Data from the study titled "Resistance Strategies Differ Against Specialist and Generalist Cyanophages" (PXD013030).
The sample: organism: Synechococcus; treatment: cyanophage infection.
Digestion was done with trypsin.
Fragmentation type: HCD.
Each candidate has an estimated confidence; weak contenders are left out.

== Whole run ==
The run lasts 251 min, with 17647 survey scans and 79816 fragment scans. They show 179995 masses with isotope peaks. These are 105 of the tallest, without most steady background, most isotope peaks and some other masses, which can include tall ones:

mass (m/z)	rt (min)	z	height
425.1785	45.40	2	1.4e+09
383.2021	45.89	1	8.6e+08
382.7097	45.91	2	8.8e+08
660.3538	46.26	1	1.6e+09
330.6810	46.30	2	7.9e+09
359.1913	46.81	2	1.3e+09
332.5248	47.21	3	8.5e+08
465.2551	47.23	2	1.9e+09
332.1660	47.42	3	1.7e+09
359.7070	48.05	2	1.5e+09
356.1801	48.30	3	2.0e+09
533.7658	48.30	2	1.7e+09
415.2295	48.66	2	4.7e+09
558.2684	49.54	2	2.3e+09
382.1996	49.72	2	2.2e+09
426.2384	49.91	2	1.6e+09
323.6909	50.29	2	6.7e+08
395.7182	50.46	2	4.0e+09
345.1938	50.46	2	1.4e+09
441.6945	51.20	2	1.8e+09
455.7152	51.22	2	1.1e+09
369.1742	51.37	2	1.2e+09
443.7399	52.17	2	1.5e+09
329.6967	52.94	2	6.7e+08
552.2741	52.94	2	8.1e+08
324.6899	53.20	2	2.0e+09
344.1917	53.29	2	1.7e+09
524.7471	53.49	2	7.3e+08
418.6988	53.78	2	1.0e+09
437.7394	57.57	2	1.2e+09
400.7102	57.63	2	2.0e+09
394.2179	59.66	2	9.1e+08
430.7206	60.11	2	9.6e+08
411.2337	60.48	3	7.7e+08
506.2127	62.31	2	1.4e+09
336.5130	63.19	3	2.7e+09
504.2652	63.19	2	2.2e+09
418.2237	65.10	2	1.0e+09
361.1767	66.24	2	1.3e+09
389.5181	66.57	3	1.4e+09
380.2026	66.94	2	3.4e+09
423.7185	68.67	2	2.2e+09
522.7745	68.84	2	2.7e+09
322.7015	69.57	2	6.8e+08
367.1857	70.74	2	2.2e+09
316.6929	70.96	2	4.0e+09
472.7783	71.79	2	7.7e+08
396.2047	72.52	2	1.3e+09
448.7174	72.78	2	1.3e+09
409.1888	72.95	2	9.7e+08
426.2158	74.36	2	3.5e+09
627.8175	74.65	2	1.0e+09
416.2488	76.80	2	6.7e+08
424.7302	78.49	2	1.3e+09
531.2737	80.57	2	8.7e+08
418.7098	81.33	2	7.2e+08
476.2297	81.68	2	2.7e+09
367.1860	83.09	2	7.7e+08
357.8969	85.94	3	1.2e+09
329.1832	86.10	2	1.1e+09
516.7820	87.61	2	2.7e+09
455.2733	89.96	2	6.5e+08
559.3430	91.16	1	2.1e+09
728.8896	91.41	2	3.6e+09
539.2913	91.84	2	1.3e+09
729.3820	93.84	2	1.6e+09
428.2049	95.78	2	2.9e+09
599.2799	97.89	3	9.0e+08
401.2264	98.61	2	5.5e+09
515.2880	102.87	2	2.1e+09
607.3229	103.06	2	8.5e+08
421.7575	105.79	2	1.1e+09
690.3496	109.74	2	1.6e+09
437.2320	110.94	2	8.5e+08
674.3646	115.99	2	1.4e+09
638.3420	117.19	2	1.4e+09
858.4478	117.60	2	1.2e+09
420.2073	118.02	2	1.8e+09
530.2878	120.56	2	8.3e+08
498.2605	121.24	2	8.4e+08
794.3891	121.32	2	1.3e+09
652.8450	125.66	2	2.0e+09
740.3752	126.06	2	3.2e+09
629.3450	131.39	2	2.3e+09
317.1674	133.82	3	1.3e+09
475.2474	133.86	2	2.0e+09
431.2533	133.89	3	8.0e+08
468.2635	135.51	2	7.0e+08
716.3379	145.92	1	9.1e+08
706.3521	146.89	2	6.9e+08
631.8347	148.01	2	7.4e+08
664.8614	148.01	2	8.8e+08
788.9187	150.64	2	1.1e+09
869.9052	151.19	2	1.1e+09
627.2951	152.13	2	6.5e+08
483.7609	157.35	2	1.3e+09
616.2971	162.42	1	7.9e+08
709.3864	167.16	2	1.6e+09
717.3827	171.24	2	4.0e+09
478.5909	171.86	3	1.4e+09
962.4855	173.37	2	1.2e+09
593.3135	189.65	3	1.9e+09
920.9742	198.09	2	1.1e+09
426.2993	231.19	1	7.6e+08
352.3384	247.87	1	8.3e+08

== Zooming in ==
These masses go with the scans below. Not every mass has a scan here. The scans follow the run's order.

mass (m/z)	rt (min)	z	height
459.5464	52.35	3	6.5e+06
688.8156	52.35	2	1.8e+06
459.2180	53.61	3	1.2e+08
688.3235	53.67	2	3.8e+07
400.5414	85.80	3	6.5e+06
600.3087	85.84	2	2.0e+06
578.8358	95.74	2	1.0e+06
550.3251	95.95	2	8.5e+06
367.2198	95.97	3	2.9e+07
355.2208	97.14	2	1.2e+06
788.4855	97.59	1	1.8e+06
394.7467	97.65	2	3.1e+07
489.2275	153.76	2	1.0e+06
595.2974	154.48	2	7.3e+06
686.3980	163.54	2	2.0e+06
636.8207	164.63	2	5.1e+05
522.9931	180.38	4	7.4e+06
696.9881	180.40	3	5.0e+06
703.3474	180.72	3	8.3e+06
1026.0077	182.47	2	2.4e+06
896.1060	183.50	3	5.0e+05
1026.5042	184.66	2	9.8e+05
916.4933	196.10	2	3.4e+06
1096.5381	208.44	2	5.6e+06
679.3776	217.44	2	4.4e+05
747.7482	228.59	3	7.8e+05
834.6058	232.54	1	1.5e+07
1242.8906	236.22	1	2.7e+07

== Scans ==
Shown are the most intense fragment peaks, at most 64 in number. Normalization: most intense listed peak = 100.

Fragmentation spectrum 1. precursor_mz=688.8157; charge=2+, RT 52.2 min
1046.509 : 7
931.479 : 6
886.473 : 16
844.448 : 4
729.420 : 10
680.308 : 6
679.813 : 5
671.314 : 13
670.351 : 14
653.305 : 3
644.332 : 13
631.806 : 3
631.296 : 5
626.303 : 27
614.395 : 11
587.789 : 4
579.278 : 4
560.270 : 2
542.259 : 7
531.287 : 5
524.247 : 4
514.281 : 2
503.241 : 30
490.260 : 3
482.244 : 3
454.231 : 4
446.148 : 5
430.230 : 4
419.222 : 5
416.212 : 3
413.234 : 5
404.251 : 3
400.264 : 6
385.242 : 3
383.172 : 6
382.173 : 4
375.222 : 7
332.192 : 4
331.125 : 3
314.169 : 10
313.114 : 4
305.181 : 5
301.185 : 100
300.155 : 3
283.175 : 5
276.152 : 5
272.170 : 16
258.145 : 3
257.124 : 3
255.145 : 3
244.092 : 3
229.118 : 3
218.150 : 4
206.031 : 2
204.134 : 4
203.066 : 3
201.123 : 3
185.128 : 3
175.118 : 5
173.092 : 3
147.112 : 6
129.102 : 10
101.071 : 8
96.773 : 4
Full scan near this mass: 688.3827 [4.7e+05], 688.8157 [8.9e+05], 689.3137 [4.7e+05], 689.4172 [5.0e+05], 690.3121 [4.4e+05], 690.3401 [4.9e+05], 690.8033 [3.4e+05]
ID: DSQDSDN[+0.9840]TIKPR - high
Annotated peaks: 101.071 (immonium Q) | 175.118 (y1) | 203.066 (b2) | 255.145 (y2-NH3) | 272.170 (y2) | 313.114 (b3-H2O) | 331.125 (b3) | 400.264 (y3) | 446.148 (b4) | 579.278 (y10-NH3^2+) | 587.789 (y10^2+) | 614.395 (y5) | 631.296 (y11^2+) | 679.813 (precursor-H2O^2+) | 680.308 (precursor-NH3^2+) | 729.420 (y6) | 844.448 (y7) | 931.479 (y8) | 1046.509 (y9)

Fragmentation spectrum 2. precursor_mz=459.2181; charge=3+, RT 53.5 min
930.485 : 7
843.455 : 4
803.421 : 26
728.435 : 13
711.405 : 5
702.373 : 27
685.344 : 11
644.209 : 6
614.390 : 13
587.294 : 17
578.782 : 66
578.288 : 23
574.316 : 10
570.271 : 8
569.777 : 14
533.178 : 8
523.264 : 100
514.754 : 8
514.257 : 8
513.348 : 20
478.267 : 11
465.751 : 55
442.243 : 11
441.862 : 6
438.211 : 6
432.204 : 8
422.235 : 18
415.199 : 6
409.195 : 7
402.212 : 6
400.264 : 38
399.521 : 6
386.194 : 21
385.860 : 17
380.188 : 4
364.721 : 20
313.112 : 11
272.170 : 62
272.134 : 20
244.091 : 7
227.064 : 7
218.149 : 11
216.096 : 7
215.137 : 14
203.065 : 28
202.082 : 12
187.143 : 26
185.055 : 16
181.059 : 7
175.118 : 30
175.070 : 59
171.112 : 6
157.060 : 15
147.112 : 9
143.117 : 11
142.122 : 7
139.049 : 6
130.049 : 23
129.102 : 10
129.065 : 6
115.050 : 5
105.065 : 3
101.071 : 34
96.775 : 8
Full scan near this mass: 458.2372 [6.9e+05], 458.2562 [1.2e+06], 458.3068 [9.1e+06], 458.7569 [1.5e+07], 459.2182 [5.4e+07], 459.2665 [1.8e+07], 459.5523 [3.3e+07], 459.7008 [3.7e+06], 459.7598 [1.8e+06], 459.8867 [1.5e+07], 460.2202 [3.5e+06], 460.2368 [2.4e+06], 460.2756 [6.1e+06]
Compared with scan 1, this peptide measures about 0.98 Da lighter. Recurring here: scan 1's b2, y1, y2, y3 and y5. Moved by the same mass, divided by the ion's charge: that scan's y6 to 728.435, y7 to 843.455, y8 to 930.485, y10^2+ to 587.294.
ID: DSQDSDNTIKPR - high
Annotated peaks: 101.071 (immonium Q) | 175.070 (a2) | 175.118 (y1) | 185.055 (b2-H2O) | 187.143 (internal TI-CO) | 203.065 (b2) | 215.137 (internal TI) | 216.096 (internal SQ) | 244.091 (internal QD) | 272.170 (y2) | 313.112 (b3-H2O) | 364.721 (y6^2+) | 400.264 (y3) | 422.235 (y7^2+) | 465.751 (y8^2+) | 513.348 (y4) | 514.257 (y9-H2O^2+) | 514.754 (y9-NH3^2+) | 523.264 (y9^2+) | 533.178 (b5) | 578.288 (y10-H2O^2+) | 578.782 (y10-NH3^2+) | 587.294 (y10^2+) | 614.390 (y5) | 711.405 (y6-NH3) | 728.435 (y6) | 843.455 (y7) | 930.485 (y8)

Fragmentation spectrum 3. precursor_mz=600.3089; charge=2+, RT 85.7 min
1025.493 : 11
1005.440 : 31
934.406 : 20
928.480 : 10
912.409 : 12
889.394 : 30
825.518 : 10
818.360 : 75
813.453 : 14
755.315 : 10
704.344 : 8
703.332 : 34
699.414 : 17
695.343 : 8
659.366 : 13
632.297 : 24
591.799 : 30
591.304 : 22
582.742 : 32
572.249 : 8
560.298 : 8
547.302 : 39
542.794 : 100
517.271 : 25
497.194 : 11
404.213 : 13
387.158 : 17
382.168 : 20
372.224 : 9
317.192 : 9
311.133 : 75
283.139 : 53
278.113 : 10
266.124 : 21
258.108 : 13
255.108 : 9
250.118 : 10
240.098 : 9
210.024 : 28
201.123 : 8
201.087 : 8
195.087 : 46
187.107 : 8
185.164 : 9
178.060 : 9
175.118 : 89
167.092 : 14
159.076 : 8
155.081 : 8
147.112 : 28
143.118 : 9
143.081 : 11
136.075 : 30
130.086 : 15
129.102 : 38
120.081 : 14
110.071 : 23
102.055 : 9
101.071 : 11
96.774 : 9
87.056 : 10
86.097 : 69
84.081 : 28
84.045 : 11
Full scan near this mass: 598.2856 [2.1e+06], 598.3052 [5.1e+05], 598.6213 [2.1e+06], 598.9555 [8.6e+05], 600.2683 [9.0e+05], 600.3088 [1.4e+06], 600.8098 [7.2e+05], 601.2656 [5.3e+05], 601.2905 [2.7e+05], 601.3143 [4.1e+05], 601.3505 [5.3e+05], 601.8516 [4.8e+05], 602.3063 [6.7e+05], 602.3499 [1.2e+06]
ID: DRDNPNSLIR - high
Annotated peaks: 86.097 (immonium L/I) | 87.056 (immonium N) | 175.118 (y1) | 255.108 (b2-NH3) | 387.158 (b3) | 542.794 (y9^2+) | 591.304 (precursor-H2O^2+) | 591.799 (precursor-NH3^2+) | 699.414 (y6) | 813.453 (y7) | 912.409 (b8) | 928.480 (y8) | 1025.493 (b9)

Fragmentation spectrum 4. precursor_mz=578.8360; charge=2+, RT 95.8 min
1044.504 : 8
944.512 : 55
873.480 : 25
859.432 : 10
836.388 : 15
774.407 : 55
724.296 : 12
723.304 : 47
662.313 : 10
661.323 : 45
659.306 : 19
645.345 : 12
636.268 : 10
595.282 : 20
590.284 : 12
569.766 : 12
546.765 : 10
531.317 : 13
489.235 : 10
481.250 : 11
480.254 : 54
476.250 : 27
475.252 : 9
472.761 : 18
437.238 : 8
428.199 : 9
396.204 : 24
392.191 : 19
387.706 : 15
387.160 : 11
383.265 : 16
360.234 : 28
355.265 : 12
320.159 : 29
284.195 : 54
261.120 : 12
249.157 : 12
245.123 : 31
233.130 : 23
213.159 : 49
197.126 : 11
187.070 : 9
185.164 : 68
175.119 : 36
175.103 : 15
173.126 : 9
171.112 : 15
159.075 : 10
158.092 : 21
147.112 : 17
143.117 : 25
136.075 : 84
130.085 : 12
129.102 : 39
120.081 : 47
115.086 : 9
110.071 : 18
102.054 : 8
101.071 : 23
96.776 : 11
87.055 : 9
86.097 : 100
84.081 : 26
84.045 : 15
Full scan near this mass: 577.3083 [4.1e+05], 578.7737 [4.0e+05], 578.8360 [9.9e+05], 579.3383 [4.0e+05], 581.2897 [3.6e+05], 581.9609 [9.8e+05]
ID: VIAVLADDK[+57.0215]R - medium
Annotated peaks: 86.097 (immonium L/I) | 143.117 (internal AV-CO) | 158.092 (y1-NH3) | 159.075 (internal AD-CO) | 171.112 (internal AV) | 175.119 (y1) | 185.164 (a2) | 187.070 (internal AD) | 213.159 (b2) | 284.195 (b3) | 360.234 (y2) | 383.265 (b4) | 387.706 (y6^2+) | 437.238 (y7^2+) | 472.761 (y8^2+) | 590.284 (y4) | 661.323 (y5) | 774.407 (y6) | 873.480 (y7) | 944.512 (y8)

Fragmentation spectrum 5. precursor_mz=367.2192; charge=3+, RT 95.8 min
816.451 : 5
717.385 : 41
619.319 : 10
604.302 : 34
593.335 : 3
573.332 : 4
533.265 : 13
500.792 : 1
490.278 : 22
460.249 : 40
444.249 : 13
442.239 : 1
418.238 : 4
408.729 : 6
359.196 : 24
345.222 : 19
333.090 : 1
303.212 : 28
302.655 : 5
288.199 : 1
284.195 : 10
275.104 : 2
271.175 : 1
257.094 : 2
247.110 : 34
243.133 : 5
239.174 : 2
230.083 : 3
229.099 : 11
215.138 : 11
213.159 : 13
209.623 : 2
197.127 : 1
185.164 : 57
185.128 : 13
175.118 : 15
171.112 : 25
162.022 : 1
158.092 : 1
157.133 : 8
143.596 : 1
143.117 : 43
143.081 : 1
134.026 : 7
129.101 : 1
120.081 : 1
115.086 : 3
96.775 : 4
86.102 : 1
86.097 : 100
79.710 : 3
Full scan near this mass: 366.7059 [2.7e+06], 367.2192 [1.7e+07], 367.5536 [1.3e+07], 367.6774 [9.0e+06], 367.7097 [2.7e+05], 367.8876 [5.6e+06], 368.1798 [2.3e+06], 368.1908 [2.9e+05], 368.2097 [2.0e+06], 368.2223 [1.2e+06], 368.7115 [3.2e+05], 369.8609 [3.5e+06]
ID: VIAVLADDKR - high
Annotated peaks: 86.097 (immonium L/I) | 143.117 (internal AV-CO) | 143.596 (y2-NH3^2+) | 157.133 (internal IA-CO) | 158.092 (y1-NH3) | 171.112 (internal AV) | 175.118 (y1) | 185.128 (internal IA) | 185.164 (a2) | 209.623 (y3^2+) | 213.159 (b2) | 284.195 (b3) | 302.655 (y5^2+) | 303.212 (y2) | 359.196 (y6^2+) | 408.729 (y7^2+) | 418.238 (y3) | 444.249 (y8^2+) | 500.792 (y9^2+) | 533.265 (y4) | 604.302 (y5) | 717.385 (y6) | 816.451 (y7)

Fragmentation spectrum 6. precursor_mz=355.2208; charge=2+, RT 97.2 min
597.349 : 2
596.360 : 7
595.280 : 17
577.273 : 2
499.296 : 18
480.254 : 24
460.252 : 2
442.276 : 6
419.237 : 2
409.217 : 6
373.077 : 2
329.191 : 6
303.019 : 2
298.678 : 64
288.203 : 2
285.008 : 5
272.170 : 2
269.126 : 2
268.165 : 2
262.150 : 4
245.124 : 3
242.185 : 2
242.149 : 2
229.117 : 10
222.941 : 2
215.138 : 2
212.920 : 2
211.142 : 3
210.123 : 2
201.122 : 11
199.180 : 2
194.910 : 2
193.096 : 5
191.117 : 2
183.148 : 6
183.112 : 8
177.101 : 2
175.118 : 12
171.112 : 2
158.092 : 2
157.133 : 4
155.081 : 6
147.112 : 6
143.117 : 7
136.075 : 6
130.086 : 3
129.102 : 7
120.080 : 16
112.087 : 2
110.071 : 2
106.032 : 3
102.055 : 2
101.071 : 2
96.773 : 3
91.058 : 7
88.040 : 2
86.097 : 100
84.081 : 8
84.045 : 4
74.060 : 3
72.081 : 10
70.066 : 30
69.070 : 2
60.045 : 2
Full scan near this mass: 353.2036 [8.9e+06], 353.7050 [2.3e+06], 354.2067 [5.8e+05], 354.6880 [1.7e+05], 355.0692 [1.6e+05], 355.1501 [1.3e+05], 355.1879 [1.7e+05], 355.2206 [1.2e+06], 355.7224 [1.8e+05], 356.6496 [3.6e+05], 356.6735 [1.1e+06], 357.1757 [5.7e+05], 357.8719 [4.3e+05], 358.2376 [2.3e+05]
ID: LPGIGPR - high
Annotated peaks: 70.066 (immonium P) | 86.097 (immonium L/I) | 112.087 (immonium R-NH3) | 143.117 (internal GI-CO) | 155.081 (internal PG) | 158.092 (y1-NH3) | 171.112 (internal GI) | 175.118 (y1) | 183.148 (a2) | 211.142 (b2) | 268.165 (b3) | 272.170 (y2) | 298.678 (y6^2+) | 329.191 (y3) | 442.276 (y4) | 499.296 (y5)

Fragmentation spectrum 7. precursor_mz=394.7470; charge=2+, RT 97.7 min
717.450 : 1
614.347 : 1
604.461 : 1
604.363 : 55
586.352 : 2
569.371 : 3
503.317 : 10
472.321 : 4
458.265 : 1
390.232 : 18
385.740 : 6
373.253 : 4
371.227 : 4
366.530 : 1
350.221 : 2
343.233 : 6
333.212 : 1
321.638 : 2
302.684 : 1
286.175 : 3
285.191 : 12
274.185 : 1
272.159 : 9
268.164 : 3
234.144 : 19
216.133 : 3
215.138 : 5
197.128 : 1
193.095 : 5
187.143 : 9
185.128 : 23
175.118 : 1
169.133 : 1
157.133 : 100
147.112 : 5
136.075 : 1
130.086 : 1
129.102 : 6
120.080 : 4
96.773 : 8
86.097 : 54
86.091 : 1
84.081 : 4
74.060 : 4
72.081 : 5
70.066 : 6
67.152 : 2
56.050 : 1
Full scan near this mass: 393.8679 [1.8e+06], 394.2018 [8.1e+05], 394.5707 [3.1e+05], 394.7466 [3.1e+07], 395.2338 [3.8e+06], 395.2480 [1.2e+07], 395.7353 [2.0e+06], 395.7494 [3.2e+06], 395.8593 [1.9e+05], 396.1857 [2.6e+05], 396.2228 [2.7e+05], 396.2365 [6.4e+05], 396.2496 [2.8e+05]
ID: AITLGVSK - high
Annotated peaks: 72.081 (immonium V) | 74.060 (immonium T) | 84.081 (immonium K-NH3) | 86.097 (immonium L/I) | 129.102 (y1-H2O) | 130.086 (y1-NH3) | 147.112 (y1) | 157.133 (a2) | 185.128 (b2) | 187.143 (internal IT-CO) | 197.128 (internal IT-H2O) | 215.138 (internal IT) | 216.133 (y2-H2O) | 234.144 (y2) | 268.164 (b3-H2O) | 272.159 (internal TLG) | 286.175 (b3) | 302.684 (y6^2+) | 333.212 (y3) | 350.221 (y7-H2O^2+) | 371.227 (internal TLGV) | 385.740 (precursor-H2O^2+) | 390.232 (y4) | 503.317 (y5) | 586.352 (y6-H2O) | 604.363 (y6) | 717.450 (y7)

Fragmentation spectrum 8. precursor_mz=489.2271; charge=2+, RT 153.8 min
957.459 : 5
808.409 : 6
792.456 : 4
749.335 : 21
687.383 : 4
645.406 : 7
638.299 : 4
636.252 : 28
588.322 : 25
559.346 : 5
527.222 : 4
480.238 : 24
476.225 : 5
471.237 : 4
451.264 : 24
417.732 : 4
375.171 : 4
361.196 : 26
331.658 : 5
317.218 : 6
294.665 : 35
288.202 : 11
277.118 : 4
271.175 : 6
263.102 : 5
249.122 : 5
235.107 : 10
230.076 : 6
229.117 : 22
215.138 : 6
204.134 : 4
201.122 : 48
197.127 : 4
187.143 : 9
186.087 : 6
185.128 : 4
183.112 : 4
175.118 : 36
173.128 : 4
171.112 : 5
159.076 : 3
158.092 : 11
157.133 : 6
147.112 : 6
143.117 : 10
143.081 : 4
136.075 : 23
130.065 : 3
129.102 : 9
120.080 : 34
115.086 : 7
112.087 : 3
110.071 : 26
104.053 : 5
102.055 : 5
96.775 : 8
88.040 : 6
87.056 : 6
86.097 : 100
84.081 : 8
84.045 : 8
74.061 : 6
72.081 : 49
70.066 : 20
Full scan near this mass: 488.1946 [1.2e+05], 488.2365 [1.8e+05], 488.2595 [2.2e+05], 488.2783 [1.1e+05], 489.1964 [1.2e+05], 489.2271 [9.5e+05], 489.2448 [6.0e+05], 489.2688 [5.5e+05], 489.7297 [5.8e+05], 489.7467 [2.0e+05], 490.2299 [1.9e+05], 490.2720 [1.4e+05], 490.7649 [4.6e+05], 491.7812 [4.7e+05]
ID: DLIC[+57.0215]DWR - high
Annotated peaks: 86.097 (immonium L/I) | 88.040 (a1) | 112.087 (immonium R-NH3) | 158.092 (y1-NH3) | 175.118 (y1) | 201.122 (a2) | 229.117 (b2) | 361.196 (y2) | 375.171 (y5^2+) | 476.225 (y3) | 636.252 (y4) | 749.335 (y5)

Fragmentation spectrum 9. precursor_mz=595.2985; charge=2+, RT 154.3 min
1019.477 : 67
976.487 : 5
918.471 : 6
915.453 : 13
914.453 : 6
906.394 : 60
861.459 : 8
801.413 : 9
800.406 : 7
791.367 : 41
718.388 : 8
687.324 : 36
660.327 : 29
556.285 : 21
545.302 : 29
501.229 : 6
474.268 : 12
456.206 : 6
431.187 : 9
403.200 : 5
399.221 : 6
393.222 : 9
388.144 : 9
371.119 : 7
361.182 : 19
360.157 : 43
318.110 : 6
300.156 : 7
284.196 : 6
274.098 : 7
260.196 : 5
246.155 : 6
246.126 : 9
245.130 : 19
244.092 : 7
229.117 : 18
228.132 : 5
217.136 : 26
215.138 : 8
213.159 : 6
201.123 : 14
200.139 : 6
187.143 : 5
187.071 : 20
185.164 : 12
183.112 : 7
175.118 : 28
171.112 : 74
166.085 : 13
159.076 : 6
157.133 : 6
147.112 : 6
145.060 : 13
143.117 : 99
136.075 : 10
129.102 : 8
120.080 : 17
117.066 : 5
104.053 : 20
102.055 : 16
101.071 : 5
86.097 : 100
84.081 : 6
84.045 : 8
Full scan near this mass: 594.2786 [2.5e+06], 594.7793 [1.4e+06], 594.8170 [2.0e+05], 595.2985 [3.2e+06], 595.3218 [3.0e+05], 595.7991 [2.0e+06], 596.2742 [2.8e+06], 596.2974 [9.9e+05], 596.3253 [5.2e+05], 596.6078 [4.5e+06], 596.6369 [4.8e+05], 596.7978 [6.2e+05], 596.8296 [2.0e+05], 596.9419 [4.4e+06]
ID: AVLDMDALGER - high
Annotated peaks: 84.045 (immonium E-H2O) | 86.097 (immonium L/I) | 102.055 (immonium E) | 104.053 (immonium M) | 143.117 (a2) | 159.076 (internal DA-CO) | 171.112 (b2) | 175.118 (y1) | 185.164 (internal VL-CO) | 187.071 (internal DA) | 201.123 (internal LD-CO) | 213.159 (internal VL) | 229.117 (internal LD) | 284.196 (b3) | 300.156 (internal DAL) | 318.110 (internal MDA) | 360.157 (internal LDM) | 361.182 (y3) | 399.221 (b4) | 474.268 (y4) | 545.302 (y5) | 660.327 (y6) | 791.367 (y7) | 906.394 (y8) | 1019.477 (y9)

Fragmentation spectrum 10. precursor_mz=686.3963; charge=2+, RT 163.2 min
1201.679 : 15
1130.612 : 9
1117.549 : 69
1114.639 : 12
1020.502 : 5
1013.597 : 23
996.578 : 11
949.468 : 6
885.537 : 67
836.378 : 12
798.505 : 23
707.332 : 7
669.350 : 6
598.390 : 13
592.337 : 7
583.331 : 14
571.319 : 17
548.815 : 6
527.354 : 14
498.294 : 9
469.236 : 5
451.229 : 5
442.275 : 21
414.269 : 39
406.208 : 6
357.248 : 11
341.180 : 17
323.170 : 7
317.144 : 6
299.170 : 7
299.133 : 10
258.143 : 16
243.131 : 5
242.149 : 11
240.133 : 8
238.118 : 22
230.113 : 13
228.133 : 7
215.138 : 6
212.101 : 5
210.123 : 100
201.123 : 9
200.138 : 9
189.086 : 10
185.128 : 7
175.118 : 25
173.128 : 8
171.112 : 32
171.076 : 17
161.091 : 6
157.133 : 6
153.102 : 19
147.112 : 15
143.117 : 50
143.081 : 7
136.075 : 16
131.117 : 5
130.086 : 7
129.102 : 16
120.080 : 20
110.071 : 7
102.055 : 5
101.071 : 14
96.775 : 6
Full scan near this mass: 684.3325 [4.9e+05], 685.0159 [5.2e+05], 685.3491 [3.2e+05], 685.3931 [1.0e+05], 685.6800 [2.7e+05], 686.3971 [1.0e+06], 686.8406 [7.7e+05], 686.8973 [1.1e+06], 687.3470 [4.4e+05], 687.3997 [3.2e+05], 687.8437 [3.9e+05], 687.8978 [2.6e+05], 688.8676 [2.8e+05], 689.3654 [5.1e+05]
ID: GLSTQSISALGPLK - high
Annotated peaks: 101.071 (immonium Q) | 129.102 (y1-H2O) | 130.086 (y1-NH3) | 143.117 (a2) | 147.112 (y1) | 153.102 (b2-H2O) | 157.133 (internal AL-CO) | 161.091 (internal ST-CO) | 171.076 (internal ST-H2O) | 171.112 (b2) | 173.128 (internal LS-CO) | 185.128 (internal AL) | 189.086 (internal ST) | 201.123 (internal LS) | 212.101 (internal TQ-H2O) | 230.113 (internal TQ) | 240.133 (b3-H2O) | 242.149 (internal ALG) | 258.143 (b3) | 299.133 (internal STQ-H2O) | 317.144 (internal STQ) | 341.180 (b4-H2O) | 357.248 (y3) | 414.269 (y4) | 469.236 (b5-H2O) | 498.294 (y10-H2O^2+) | 527.354 (y5) | 548.815 (y11-H2O^2+) | 592.337 (y12-H2O^2+) | 598.390 (y6) | 669.350 (b7-H2O) | 798.505 (y8) | 885.537 (y9) | 1013.597 (y10) | 1114.639 (y11) | 1201.679 (y12)

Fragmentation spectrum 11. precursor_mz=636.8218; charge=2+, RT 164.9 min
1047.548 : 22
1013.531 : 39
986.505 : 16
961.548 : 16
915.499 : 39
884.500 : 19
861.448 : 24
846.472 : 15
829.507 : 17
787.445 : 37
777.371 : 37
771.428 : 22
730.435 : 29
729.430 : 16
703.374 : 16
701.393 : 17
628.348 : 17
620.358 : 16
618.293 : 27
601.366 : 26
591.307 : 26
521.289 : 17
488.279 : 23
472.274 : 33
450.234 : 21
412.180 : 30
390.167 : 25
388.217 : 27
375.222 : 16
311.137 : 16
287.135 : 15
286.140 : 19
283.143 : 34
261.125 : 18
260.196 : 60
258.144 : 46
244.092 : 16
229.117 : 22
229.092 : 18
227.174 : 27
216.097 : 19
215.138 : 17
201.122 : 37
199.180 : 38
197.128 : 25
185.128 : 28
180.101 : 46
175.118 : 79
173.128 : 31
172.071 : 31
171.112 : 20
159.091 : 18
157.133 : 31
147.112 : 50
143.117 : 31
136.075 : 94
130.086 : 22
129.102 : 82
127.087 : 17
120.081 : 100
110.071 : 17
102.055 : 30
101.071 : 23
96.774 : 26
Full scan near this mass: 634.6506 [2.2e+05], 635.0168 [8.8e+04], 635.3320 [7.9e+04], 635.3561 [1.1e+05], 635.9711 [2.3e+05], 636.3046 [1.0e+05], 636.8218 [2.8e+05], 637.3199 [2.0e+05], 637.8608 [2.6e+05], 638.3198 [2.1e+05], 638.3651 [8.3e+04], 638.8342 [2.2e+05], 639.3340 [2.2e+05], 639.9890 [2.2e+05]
ID: NGGEGAWLALER - high
Annotated peaks: 102.055 (immonium E) | 159.091 (immonium W) | 172.071 (b2) | 175.118 (y1) | 229.092 (b3) | 287.135 (y2-NH3) | 488.279 (y4) | 601.366 (y5) | 787.445 (y6) | 915.499 (y8)
Probably co-isolated: IM[+15.9949]EIEGLPDLK, charge 2, m/z 637.34; its peaks: 147.112 (y1) | 260.196 (y2) | 261.125 (b2) | 375.222 (y3) | 390.167 (b3) | 472.274 (y4) | 884.500 (y8)

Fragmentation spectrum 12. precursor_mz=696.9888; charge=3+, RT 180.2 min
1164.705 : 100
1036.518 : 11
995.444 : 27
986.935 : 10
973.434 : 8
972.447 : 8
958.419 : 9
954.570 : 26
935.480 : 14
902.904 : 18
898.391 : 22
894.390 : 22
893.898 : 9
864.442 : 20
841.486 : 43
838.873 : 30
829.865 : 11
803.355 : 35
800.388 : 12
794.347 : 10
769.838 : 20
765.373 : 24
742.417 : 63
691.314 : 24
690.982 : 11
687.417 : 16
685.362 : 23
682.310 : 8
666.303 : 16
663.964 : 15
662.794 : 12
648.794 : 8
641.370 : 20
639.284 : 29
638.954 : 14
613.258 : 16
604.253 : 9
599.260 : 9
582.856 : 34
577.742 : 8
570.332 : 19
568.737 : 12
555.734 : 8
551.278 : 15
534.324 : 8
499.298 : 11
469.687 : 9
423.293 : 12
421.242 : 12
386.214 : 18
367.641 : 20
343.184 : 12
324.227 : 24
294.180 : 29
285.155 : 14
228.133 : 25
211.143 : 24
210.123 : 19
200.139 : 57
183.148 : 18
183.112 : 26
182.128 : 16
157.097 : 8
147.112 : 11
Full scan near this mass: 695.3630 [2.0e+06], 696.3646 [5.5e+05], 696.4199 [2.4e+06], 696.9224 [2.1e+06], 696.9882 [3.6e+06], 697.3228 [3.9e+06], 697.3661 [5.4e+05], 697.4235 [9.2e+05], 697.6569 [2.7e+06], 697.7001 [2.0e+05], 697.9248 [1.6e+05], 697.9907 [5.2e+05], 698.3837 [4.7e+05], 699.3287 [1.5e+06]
ID: VGQQAPDFTATAVVDQEFK, carrying a calcium ion in place of two protons (+37.947 Da) at an undetermined site - fairly high
Annotated peaks: 147.112 (y1) | 157.097 (b2) | 285.155 (b3) | 294.180 (y2) | 551.278 (y4) | 663.964 (y18^3+) | 666.303 (y5) | 690.982 (precursor-H2O^3+) | 691.314 (precursor-NH3^3+) | 765.373 (y6) | 794.347 (y14-H2O^2+) | 803.355 (y14^2+) | 829.865 (y15-H2O^2+) | 838.873 (y15^2+) | 864.442 (y7) | 893.898 (y16-H2O^2+) | 894.390 (y16-NH3^2+) | 902.904 (y16^2+) | 935.480 (y8) | 958.419 (y17-NH3^2+) | 986.935 (y18-NH3^2+) | 995.444 (y18^2+) | 1036.518 (y9)

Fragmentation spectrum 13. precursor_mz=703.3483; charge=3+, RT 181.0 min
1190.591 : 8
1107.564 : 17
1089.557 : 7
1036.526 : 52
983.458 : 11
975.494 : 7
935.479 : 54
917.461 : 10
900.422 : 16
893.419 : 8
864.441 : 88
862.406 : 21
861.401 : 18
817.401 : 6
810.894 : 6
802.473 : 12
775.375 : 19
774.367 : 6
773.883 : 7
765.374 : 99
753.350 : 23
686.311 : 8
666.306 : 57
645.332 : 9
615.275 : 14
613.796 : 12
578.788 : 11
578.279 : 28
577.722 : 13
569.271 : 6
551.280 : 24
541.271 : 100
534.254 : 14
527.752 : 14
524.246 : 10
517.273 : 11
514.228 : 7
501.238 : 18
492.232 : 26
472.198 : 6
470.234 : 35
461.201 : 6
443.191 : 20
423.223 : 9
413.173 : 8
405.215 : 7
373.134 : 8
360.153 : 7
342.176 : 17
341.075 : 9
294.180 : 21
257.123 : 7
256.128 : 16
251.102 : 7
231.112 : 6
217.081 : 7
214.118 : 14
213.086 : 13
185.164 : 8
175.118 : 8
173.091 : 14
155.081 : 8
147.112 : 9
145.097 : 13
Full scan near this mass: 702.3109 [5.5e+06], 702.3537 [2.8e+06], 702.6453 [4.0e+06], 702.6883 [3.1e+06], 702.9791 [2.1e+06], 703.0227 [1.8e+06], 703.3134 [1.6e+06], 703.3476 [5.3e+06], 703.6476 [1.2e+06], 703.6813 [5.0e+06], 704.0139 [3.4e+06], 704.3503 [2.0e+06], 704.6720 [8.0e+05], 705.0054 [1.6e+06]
Against scan 12, the neutral mass is about 19.08 Da heavier. The peaks in common include that scan's y1, y2, y4, y5, y6, y7, y8 and y9.
ID: [+57.0215]-VGQQAPDFTATAVVDQEFK - medium
Annotated peaks: 145.097 (internal TA-CO) | 147.112 (y1) | 155.081 (internal TA-H2O) | 173.091 (internal TA) | 213.086 (internal PD) | 214.118 (b2) | 257.123 (internal QQ) | 294.180 (y2) | 342.176 (b3) | 360.153 (internal PDF) | 373.134 (internal DQE) | 405.215 (y3-H2O) | 423.223 (y3) | 461.201 (internal PDFT) | 470.234 (b4) | 524.246 (b5-NH3) | 534.254 (y4-NH3) | 541.271 (b5) | 551.280 (y4) | 666.306 (y5) | 753.350 (b7) | 765.374 (y6) | 775.375 (y14-H2O^2+) | 810.894 (y15-H2O^2+) | 864.441 (y7) | 900.422 (b8) | 917.461 (y8-H2O) | 935.479 (y8) | 983.458 (b9-H2O) | 1036.526 (y9) | 1089.557 (y10-H2O) | 1107.564 (y10) | 1190.591 (y11-H2O)

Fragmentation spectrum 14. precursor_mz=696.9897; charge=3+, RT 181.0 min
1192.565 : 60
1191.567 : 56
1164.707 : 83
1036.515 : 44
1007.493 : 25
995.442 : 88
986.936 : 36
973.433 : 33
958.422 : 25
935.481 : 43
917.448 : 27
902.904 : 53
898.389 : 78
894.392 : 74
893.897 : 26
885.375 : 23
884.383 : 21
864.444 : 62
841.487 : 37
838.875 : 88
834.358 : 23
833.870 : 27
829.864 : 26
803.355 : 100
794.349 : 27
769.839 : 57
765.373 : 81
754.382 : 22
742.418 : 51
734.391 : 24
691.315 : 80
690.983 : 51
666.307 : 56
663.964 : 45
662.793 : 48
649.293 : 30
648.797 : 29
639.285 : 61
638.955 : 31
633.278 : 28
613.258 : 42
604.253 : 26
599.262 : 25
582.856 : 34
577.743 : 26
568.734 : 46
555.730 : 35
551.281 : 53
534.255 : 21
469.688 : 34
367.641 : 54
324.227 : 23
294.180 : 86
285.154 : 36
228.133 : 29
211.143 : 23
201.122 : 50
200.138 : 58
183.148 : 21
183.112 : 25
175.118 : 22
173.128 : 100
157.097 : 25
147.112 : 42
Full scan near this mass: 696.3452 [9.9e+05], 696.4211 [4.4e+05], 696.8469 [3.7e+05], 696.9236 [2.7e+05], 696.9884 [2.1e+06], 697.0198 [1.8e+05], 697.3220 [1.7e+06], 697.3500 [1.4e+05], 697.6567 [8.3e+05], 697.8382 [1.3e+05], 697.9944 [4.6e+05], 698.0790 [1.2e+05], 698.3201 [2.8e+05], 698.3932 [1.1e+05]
Same precursor as scan 12. A modification may sit on another residue here, which would move the fragments between the two sites. The peaks in common include that scan's y7, y8, y9, y14^2+, y15^2+, y16^2+, y18^2+ and y18^3+.
ID: VGQQAPDFTATAVVDQEFK plus a potassium ion in place of a proton (+37.956 Da), site not determined - fairly high
Annotated peaks: 147.112 (y1) | 157.097 (b2) | 285.154 (b3) | 294.180 (y2) | 534.255 (y4-NH3) | 551.281 (y4) | 663.964 (y18^3+) | 666.307 (y5) | 690.983 (precursor-H2O^3+) | 691.315 (precursor-NH3^3+) | 765.373 (y6) | 794.349 (y14-H2O^2+) | 803.355 (y14^2+) | 829.864 (y15-H2O^2+) | 838.875 (y15^2+) | 864.444 (y7) | 893.897 (y16-H2O^2+) | 894.392 (y16-NH3^2+) | 902.904 (y16^2+) | 935.481 (y8) | 958.422 (y17-NH3^2+) | 986.936 (y18-NH3^2+) | 995.442 (y18^2+) | 1036.515 (y9) | 1191.567 (y11-NH3) | 1192.565 (y11-NH3 isotope)

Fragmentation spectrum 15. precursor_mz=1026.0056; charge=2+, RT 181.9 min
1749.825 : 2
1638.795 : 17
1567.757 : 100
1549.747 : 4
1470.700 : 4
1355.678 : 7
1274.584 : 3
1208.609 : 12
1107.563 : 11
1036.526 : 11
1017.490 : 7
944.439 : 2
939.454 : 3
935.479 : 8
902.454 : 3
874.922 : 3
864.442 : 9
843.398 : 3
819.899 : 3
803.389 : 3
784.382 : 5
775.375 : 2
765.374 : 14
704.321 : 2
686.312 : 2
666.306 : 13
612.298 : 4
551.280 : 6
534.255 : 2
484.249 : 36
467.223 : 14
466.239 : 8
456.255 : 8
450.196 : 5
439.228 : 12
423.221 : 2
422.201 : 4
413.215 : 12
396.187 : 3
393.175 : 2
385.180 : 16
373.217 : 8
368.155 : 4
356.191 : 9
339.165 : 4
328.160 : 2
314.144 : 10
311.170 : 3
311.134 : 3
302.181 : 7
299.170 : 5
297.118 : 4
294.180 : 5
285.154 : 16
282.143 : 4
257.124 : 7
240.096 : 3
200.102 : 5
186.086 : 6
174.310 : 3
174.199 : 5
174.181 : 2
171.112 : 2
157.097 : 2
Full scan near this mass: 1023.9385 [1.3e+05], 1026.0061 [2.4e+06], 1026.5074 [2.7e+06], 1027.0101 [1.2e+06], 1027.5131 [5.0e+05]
Compared with scan 12, the neutral mass is about 37.95 Da lighter. The peaks in common include scan 12's b3, y2, y4, y5, y6, y7, y8 and y9. Moved by the same mass, divided by the ion's charge: scan 12's y14^2+ to 784.382, y15^2+ to 819.899.
ID: VGQQAPDFTATAVVDQEFK - high
Annotated peaks: 157.097 (b2) | 171.112 (internal AV) | 186.086 (internal GQ) | 200.102 (internal QA) | 257.124 (internal QQ) | 285.154 (b3) | 294.180 (y2) | 314.144 (internal GQQ) | 328.160 (internal QQA) | 385.180 (internal GQQA) | 396.187 (b4-NH3) | 413.215 (b4) | 423.221 (y3) | 456.255 (a5) | 466.239 (b5-H2O) | 467.223 (b5-NH3) | 484.249 (b5) | 534.255 (y4-NH3) | 551.280 (y4) | 666.306 (y5) | 765.374 (y6) | 775.375 (y14-H2O^2+) | 784.382 (y14^2+) | 819.899 (y15^2+) | 843.398 (b8) | 864.442 (y7) | 874.922 (y16-H2O^2+) | 935.479 (y8) | 939.454 (y17-NH3^2+) | 944.439 (b9) | 1017.490 (precursor-NH3^2+) | 1036.526 (y9) | 1107.563 (y10) | 1208.609 (y11) | 1355.678 (y12) | 1470.700 (y13) | 1549.747 (y14-H2O) | 1567.757 (y14) | 1638.795 (y15) | 1749.825 (y16-NH3)

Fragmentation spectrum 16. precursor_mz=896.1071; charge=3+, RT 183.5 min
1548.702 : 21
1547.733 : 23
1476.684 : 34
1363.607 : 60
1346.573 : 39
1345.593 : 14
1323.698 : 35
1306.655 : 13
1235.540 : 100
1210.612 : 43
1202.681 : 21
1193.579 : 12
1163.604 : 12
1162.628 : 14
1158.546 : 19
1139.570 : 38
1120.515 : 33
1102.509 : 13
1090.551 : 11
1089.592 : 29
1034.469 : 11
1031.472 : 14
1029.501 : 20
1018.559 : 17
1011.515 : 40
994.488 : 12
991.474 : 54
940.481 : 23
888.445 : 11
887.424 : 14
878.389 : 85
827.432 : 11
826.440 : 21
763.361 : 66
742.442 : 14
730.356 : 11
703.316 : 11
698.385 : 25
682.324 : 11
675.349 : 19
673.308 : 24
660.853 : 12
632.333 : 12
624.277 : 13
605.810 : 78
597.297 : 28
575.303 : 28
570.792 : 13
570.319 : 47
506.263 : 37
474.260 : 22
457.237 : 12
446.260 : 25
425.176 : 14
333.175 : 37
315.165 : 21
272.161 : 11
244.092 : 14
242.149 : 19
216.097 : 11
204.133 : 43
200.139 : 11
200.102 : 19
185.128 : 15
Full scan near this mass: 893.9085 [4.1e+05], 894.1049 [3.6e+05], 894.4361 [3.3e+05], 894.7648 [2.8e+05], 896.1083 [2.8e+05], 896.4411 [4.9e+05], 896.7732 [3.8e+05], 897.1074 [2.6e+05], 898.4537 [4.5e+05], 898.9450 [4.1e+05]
ID: KAQEIQQNAQALQDELDGMEIEGK - high
Annotated peaks: 185.128 (internal AL) | 200.102 (internal AQ) | 200.139 (b2) | 204.133 (y2) | 216.097 (internal QD-CO) | 242.149 (internal IQ) | 244.092 (internal QD) | 315.165 (y3-H2O) | 333.175 (y3) | 446.260 (y4) | 457.237 (b4) | 506.263 (b9^2+) | 570.319 (b5) | 575.303 (y5) | 597.297 (b11-NH3^2+) | 605.810 (b11^2+) | 698.385 (b6) | 763.361 (y7) | 826.440 (b7) | 878.389 (y8) | 940.481 (b8) | 991.474 (y9) | 994.488 (b9-NH3) | 1011.515 (b9) | 1102.509 (y10-H2O) | 1120.515 (y10) | 1139.570 (b10) | 1193.579 (b11-NH3) | 1210.612 (b11) | 1235.540 (y11) | 1323.698 (b12) | 1345.593 (y12-H2O) | 1346.573 (y12-NH3) | 1363.607 (y12) | 1476.684 (y13) | 1547.733 (y14)

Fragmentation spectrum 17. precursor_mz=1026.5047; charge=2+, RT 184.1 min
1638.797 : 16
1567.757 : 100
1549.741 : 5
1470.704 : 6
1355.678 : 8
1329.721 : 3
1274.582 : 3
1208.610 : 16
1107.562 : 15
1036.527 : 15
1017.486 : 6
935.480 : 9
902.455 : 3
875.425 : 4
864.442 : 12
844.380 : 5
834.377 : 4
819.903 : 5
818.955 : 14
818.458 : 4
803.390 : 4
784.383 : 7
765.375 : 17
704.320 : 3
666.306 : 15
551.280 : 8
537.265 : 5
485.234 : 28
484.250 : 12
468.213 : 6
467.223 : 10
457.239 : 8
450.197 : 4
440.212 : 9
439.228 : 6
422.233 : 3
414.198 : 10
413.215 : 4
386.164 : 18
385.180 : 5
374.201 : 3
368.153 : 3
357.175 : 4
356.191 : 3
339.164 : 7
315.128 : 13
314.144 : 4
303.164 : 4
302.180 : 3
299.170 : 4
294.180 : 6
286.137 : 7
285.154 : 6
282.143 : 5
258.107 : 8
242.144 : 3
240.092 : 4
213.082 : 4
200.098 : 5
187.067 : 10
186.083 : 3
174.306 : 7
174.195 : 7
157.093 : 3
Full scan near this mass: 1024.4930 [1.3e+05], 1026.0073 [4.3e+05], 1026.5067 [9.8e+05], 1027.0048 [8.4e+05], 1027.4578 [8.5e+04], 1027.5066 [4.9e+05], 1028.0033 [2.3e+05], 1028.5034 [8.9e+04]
ID: VGQQAPDFTATAVVDQEFK as its M+1 isotope - low; else VGQ[+0.9840]QAPDFTATAVVDQEFK - very low; else VGQQ[+0.9840]APDFTATAVVDQEFK - very low
Annotated peaks (top candidate): 258.107 (internal QE) | 285.154 (b3) | 294.180 (y2) | 314.144 (internal GQQ) | 385.180 (internal GQQA) | 413.215 (b4) | 467.223 (b5-NH3) | 484.250 (b5) | 551.280 (y4) | 666.306 (y5) | 765.375 (y6) | 784.383 (y14^2+) | 819.903 (y15^2+) | 864.442 (y7) | 875.425 (y16-NH3^2+) | 935.480 (y8) | 1017.486 (precursor-NH3^2+) | 1036.527 (y9) | 1107.562 (y10) | 1208.610 (y11) | 1355.678 (y12) | 1470.704 (y13) | 1549.741 (y14-H2O) | 1567.757 (y14) | 1638.797 (y15)

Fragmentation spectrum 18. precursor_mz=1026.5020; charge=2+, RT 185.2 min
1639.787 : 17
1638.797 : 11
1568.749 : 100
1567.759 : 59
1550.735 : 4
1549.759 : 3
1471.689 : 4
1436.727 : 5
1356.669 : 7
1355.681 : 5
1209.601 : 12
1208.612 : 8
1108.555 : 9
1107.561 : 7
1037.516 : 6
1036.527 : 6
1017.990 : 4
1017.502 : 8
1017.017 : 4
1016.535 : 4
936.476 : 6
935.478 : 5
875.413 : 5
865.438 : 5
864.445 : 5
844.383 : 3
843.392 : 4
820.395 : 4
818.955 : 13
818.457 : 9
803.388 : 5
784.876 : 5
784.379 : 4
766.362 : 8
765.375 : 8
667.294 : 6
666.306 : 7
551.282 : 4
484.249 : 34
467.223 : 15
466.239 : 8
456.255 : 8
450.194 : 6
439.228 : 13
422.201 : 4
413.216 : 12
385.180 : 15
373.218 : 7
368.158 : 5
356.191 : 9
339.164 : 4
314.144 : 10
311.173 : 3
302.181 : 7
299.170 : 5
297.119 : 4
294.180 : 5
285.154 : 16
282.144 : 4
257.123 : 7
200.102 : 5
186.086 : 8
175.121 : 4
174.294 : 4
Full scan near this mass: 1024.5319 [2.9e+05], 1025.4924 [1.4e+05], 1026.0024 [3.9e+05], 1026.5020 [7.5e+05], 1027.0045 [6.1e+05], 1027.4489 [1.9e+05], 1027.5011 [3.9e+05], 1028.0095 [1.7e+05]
ID: VGQQAPDFTATAVVDQ[+0.9840]EFK - very low
Annotated peaks: 186.086 (internal GQ) | 200.102 (internal QA) | 257.123 (internal QQ) | 285.154 (b3) | 294.180 (y2) | 314.144 (internal GQQ) | 385.180 (internal GQQA) | 413.216 (b4) | 456.255 (a5) | 466.239 (b5-H2O) | 467.223 (b5-NH3) | 484.249 (b5) | 667.294 (y5) | 766.362 (y6) | 784.876 (y14^2+) | 820.395 (y15^2+) | 843.392 (b8) | 865.438 (y7) | 875.413 (y16-H2O^2+) | 936.476 (y8) | 1017.502 (precursor-H2O^2+) | 1017.990 (precursor-NH3^2+) | 1037.516 (y9) | 1108.555 (y10) | 1209.601 (y11) | 1356.669 (y12) | 1471.689 (y13) | 1550.735 (y14-H2O) | 1568.749 (y14) | 1639.787 (y15)

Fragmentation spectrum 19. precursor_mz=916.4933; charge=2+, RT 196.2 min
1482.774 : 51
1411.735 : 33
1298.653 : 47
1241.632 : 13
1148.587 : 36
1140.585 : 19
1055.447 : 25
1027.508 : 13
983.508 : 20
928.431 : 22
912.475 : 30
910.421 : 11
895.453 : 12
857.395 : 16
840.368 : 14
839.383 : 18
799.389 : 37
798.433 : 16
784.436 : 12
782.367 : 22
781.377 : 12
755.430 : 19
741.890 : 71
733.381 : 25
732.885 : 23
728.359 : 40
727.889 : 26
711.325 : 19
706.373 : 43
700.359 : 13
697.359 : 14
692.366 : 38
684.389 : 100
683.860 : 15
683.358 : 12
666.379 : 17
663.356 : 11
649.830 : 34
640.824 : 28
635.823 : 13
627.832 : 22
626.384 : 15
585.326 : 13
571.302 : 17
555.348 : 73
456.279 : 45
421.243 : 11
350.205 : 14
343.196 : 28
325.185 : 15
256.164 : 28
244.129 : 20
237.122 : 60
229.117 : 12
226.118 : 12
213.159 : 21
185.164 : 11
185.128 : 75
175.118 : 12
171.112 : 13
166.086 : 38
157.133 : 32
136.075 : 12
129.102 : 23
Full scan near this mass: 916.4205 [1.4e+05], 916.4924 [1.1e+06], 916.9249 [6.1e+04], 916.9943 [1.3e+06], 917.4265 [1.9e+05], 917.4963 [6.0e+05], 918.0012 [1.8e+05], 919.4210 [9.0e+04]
ID: DKVIVEPTSGNTGIALAF - high
Annotated peaks: 157.133 (internal IA-CO) | 166.086 (y1) | 171.112 (internal GI) | 185.128 (internal IA) | 185.164 (internal VI-CO) | 213.159 (internal VI) | 226.118 (b2-H2O) | 229.117 (internal VE) | 237.122 (y2) | 244.129 (b2) | 256.164 (internal ALA) | 325.185 (b3-H2O) | 343.196 (b3) | 350.205 (y3) | 421.243 (y4) | 456.279 (b4) | 555.348 (b5) | 640.824 (b13-H2O^2+) | 649.830 (b13^2+) | 666.379 (b6-H2O) | 684.389 (b6) | 706.373 (b14^2+) | 732.885 (b15-H2O^2+) | 733.381 (b15-NH3^2+) | 741.890 (b15^2+) | 798.433 (b16^2+) | 1140.585 (b11) | 1148.587 (y12) | 1241.632 (b12) | 1298.653 (b13) | 1411.735 (b14) | 1482.774 (b15)

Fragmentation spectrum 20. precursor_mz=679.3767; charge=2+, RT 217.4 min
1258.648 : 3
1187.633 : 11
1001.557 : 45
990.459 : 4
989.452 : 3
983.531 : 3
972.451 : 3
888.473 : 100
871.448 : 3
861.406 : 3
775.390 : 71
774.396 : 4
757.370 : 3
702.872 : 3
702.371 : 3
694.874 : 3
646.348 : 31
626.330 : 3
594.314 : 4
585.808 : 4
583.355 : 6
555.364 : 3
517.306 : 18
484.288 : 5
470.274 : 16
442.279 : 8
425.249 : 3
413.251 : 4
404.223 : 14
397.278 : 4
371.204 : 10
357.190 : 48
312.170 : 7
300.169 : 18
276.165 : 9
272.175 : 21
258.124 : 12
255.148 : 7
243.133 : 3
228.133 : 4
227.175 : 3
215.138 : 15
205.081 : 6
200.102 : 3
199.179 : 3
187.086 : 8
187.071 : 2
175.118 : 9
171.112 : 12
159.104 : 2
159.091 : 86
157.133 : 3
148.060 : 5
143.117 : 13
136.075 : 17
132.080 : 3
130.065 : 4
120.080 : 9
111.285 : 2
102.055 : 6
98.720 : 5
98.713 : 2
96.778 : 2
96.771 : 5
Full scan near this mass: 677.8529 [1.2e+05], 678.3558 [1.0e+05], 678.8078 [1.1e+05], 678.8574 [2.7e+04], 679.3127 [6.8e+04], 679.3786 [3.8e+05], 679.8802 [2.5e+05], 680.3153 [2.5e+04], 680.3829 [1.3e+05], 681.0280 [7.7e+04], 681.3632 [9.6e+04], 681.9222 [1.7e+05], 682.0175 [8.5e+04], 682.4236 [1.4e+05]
ID: VAWLLEELQTR - high
Annotated peaks: 102.055 (immonium E) | 143.117 (a2) | 159.091 (immonium W) | 171.112 (b2) | 175.118 (y1) | 199.179 (internal LL-CO) | 215.138 (internal LE-CO) | 227.175 (internal LL) | 243.133 (internal LE) | 258.124 (internal AW) | 272.175 (internal WL-CO) | 276.165 (y2) | 300.169 (internal WL) | 357.190 (b3) | 371.204 (internal AWL) | 404.223 (y3) | 413.251 (internal WLL) | 442.279 (a4) | 470.274 (b4) | 484.288 (internal AWLL) | 517.306 (y4) | 555.364 (a5) | 583.355 (b5) | 585.808 (y9-NH3^2+) | 646.348 (y5) | 775.390 (y6) | 871.448 (y7-NH3) | 888.473 (y7) | 1001.557 (y8) | 1187.633 (y9)

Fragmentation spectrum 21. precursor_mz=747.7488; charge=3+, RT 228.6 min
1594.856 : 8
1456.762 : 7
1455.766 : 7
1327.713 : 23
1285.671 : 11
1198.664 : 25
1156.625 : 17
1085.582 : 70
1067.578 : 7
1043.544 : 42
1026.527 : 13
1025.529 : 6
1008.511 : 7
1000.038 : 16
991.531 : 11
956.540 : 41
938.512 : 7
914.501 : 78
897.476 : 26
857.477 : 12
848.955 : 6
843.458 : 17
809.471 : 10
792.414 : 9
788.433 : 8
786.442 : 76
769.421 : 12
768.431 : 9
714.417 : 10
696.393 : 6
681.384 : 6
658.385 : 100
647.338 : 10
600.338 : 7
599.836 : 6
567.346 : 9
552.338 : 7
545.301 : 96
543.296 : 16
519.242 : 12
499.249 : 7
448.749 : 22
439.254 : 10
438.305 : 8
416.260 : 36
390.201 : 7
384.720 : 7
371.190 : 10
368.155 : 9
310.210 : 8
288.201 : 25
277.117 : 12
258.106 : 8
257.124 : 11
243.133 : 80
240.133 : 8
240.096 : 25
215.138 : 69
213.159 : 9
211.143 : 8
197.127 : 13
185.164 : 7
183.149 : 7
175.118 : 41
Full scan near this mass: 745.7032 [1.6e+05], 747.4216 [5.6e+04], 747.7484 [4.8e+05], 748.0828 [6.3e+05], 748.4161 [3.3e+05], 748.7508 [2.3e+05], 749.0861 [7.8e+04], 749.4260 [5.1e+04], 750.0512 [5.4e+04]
ID: LEFEKPLVELEQQIEQIR - fairly high
Annotated peaks: 175.118 (y1) | 183.149 (internal PL-CO) | 185.164 (internal LV-CO) | 211.143 (internal PL) | 213.159 (internal LV) | 215.138 (a2) | 240.096 (internal EQ-H2O) | 243.133 (b2) | 257.124 (internal QQ) | 258.106 (internal EQ) | 277.117 (internal EF) | 288.201 (y2) | 310.210 (internal PLV) | 371.190 (internal LEQ) | 384.720 (y6-H2O^2+) | 390.201 (b3) | 416.260 (y3) | 438.305 (internal KPLV) | 439.254 (internal PLVE) | 448.749 (y7-H2O^2+) | 499.249 (internal LEQQ) | 519.242 (b4) | 543.296 (b9^2+) | 545.301 (y4) | 552.338 (internal PLVEL) | 599.836 (b10^2+) | 600.338 (b10^2+ isotope) | 647.338 (b5) | 658.385 (y5) | 768.431 (y6-H2O) | 769.421 (y6-NH3) | 786.442 (y6) | 792.414 (b13^2+) | 848.955 (b14^2+) | 857.477 (b7) | 897.476 (y7-NH3) | 914.501 (y7) | 956.540 (b8) | 991.531 (y16-NH3^2+) | 1000.038 (y16^2+) | 1025.529 (y8-H2O) | 1043.544 (y8) | 1067.578 (b9-H2O) | 1085.582 (b9) | 1156.625 (y9) | 1198.664 (b10) | 1285.671 (y10) | 1327.713 (b11) | 1455.766 (b12) | 1456.762 (b12 isotope)

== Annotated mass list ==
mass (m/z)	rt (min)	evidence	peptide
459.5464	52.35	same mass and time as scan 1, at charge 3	DSQDSDN[+0.9840]TIKPR
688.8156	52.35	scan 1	DSQDSDN[+0.9840]TIKPR
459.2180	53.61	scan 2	DSQDSDNTIKPR
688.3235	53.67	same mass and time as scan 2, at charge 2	DSQDSDNTIKPR
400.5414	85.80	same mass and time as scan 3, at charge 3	DRDNPNSLIR
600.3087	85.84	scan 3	DRDNPNSLIR
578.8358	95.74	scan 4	VIAVLADDK[+57.0215]R (uncertain)
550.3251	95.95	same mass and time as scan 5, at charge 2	VIAVLADDKR
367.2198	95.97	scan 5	VIAVLADDKR
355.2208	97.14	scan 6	LPGIGPR
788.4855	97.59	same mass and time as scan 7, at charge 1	AITLGVSK
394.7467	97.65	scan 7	AITLGVSK
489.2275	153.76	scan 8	DLIC[+57.0215]DWR
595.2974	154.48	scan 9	AVLDMDALGER
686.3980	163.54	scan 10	GLSTQSISALGPLK
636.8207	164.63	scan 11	NGGEGAWLALER
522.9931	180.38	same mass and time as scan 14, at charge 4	VGQQAPDFTATAVVDQEFK with a potassium ion in place of a proton (+37.956 Da) (unlocalised)
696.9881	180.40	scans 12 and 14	VGQQAPDFTATAVVDQEFK, carrying a potassium ion in place of a proton (+37.956 Da) at an undetermined site
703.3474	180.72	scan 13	[+57.0215]-VGQQAPDFTATAVVDQEFK (uncertain)
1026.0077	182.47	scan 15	VGQQAPDFTATAVVDQEFK
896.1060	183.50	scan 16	KAQEIQQNAQALQDELDGMEIEGK
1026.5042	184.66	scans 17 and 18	VGQQAPDFTATAVVDQEFK as its M+1 isotope (modification uncertain)
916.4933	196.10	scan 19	DKVIVEPTSGNTGIALAF
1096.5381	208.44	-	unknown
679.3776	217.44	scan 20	VAWLLEELQTR
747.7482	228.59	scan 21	LEFEKPLVELEQQIEQIR
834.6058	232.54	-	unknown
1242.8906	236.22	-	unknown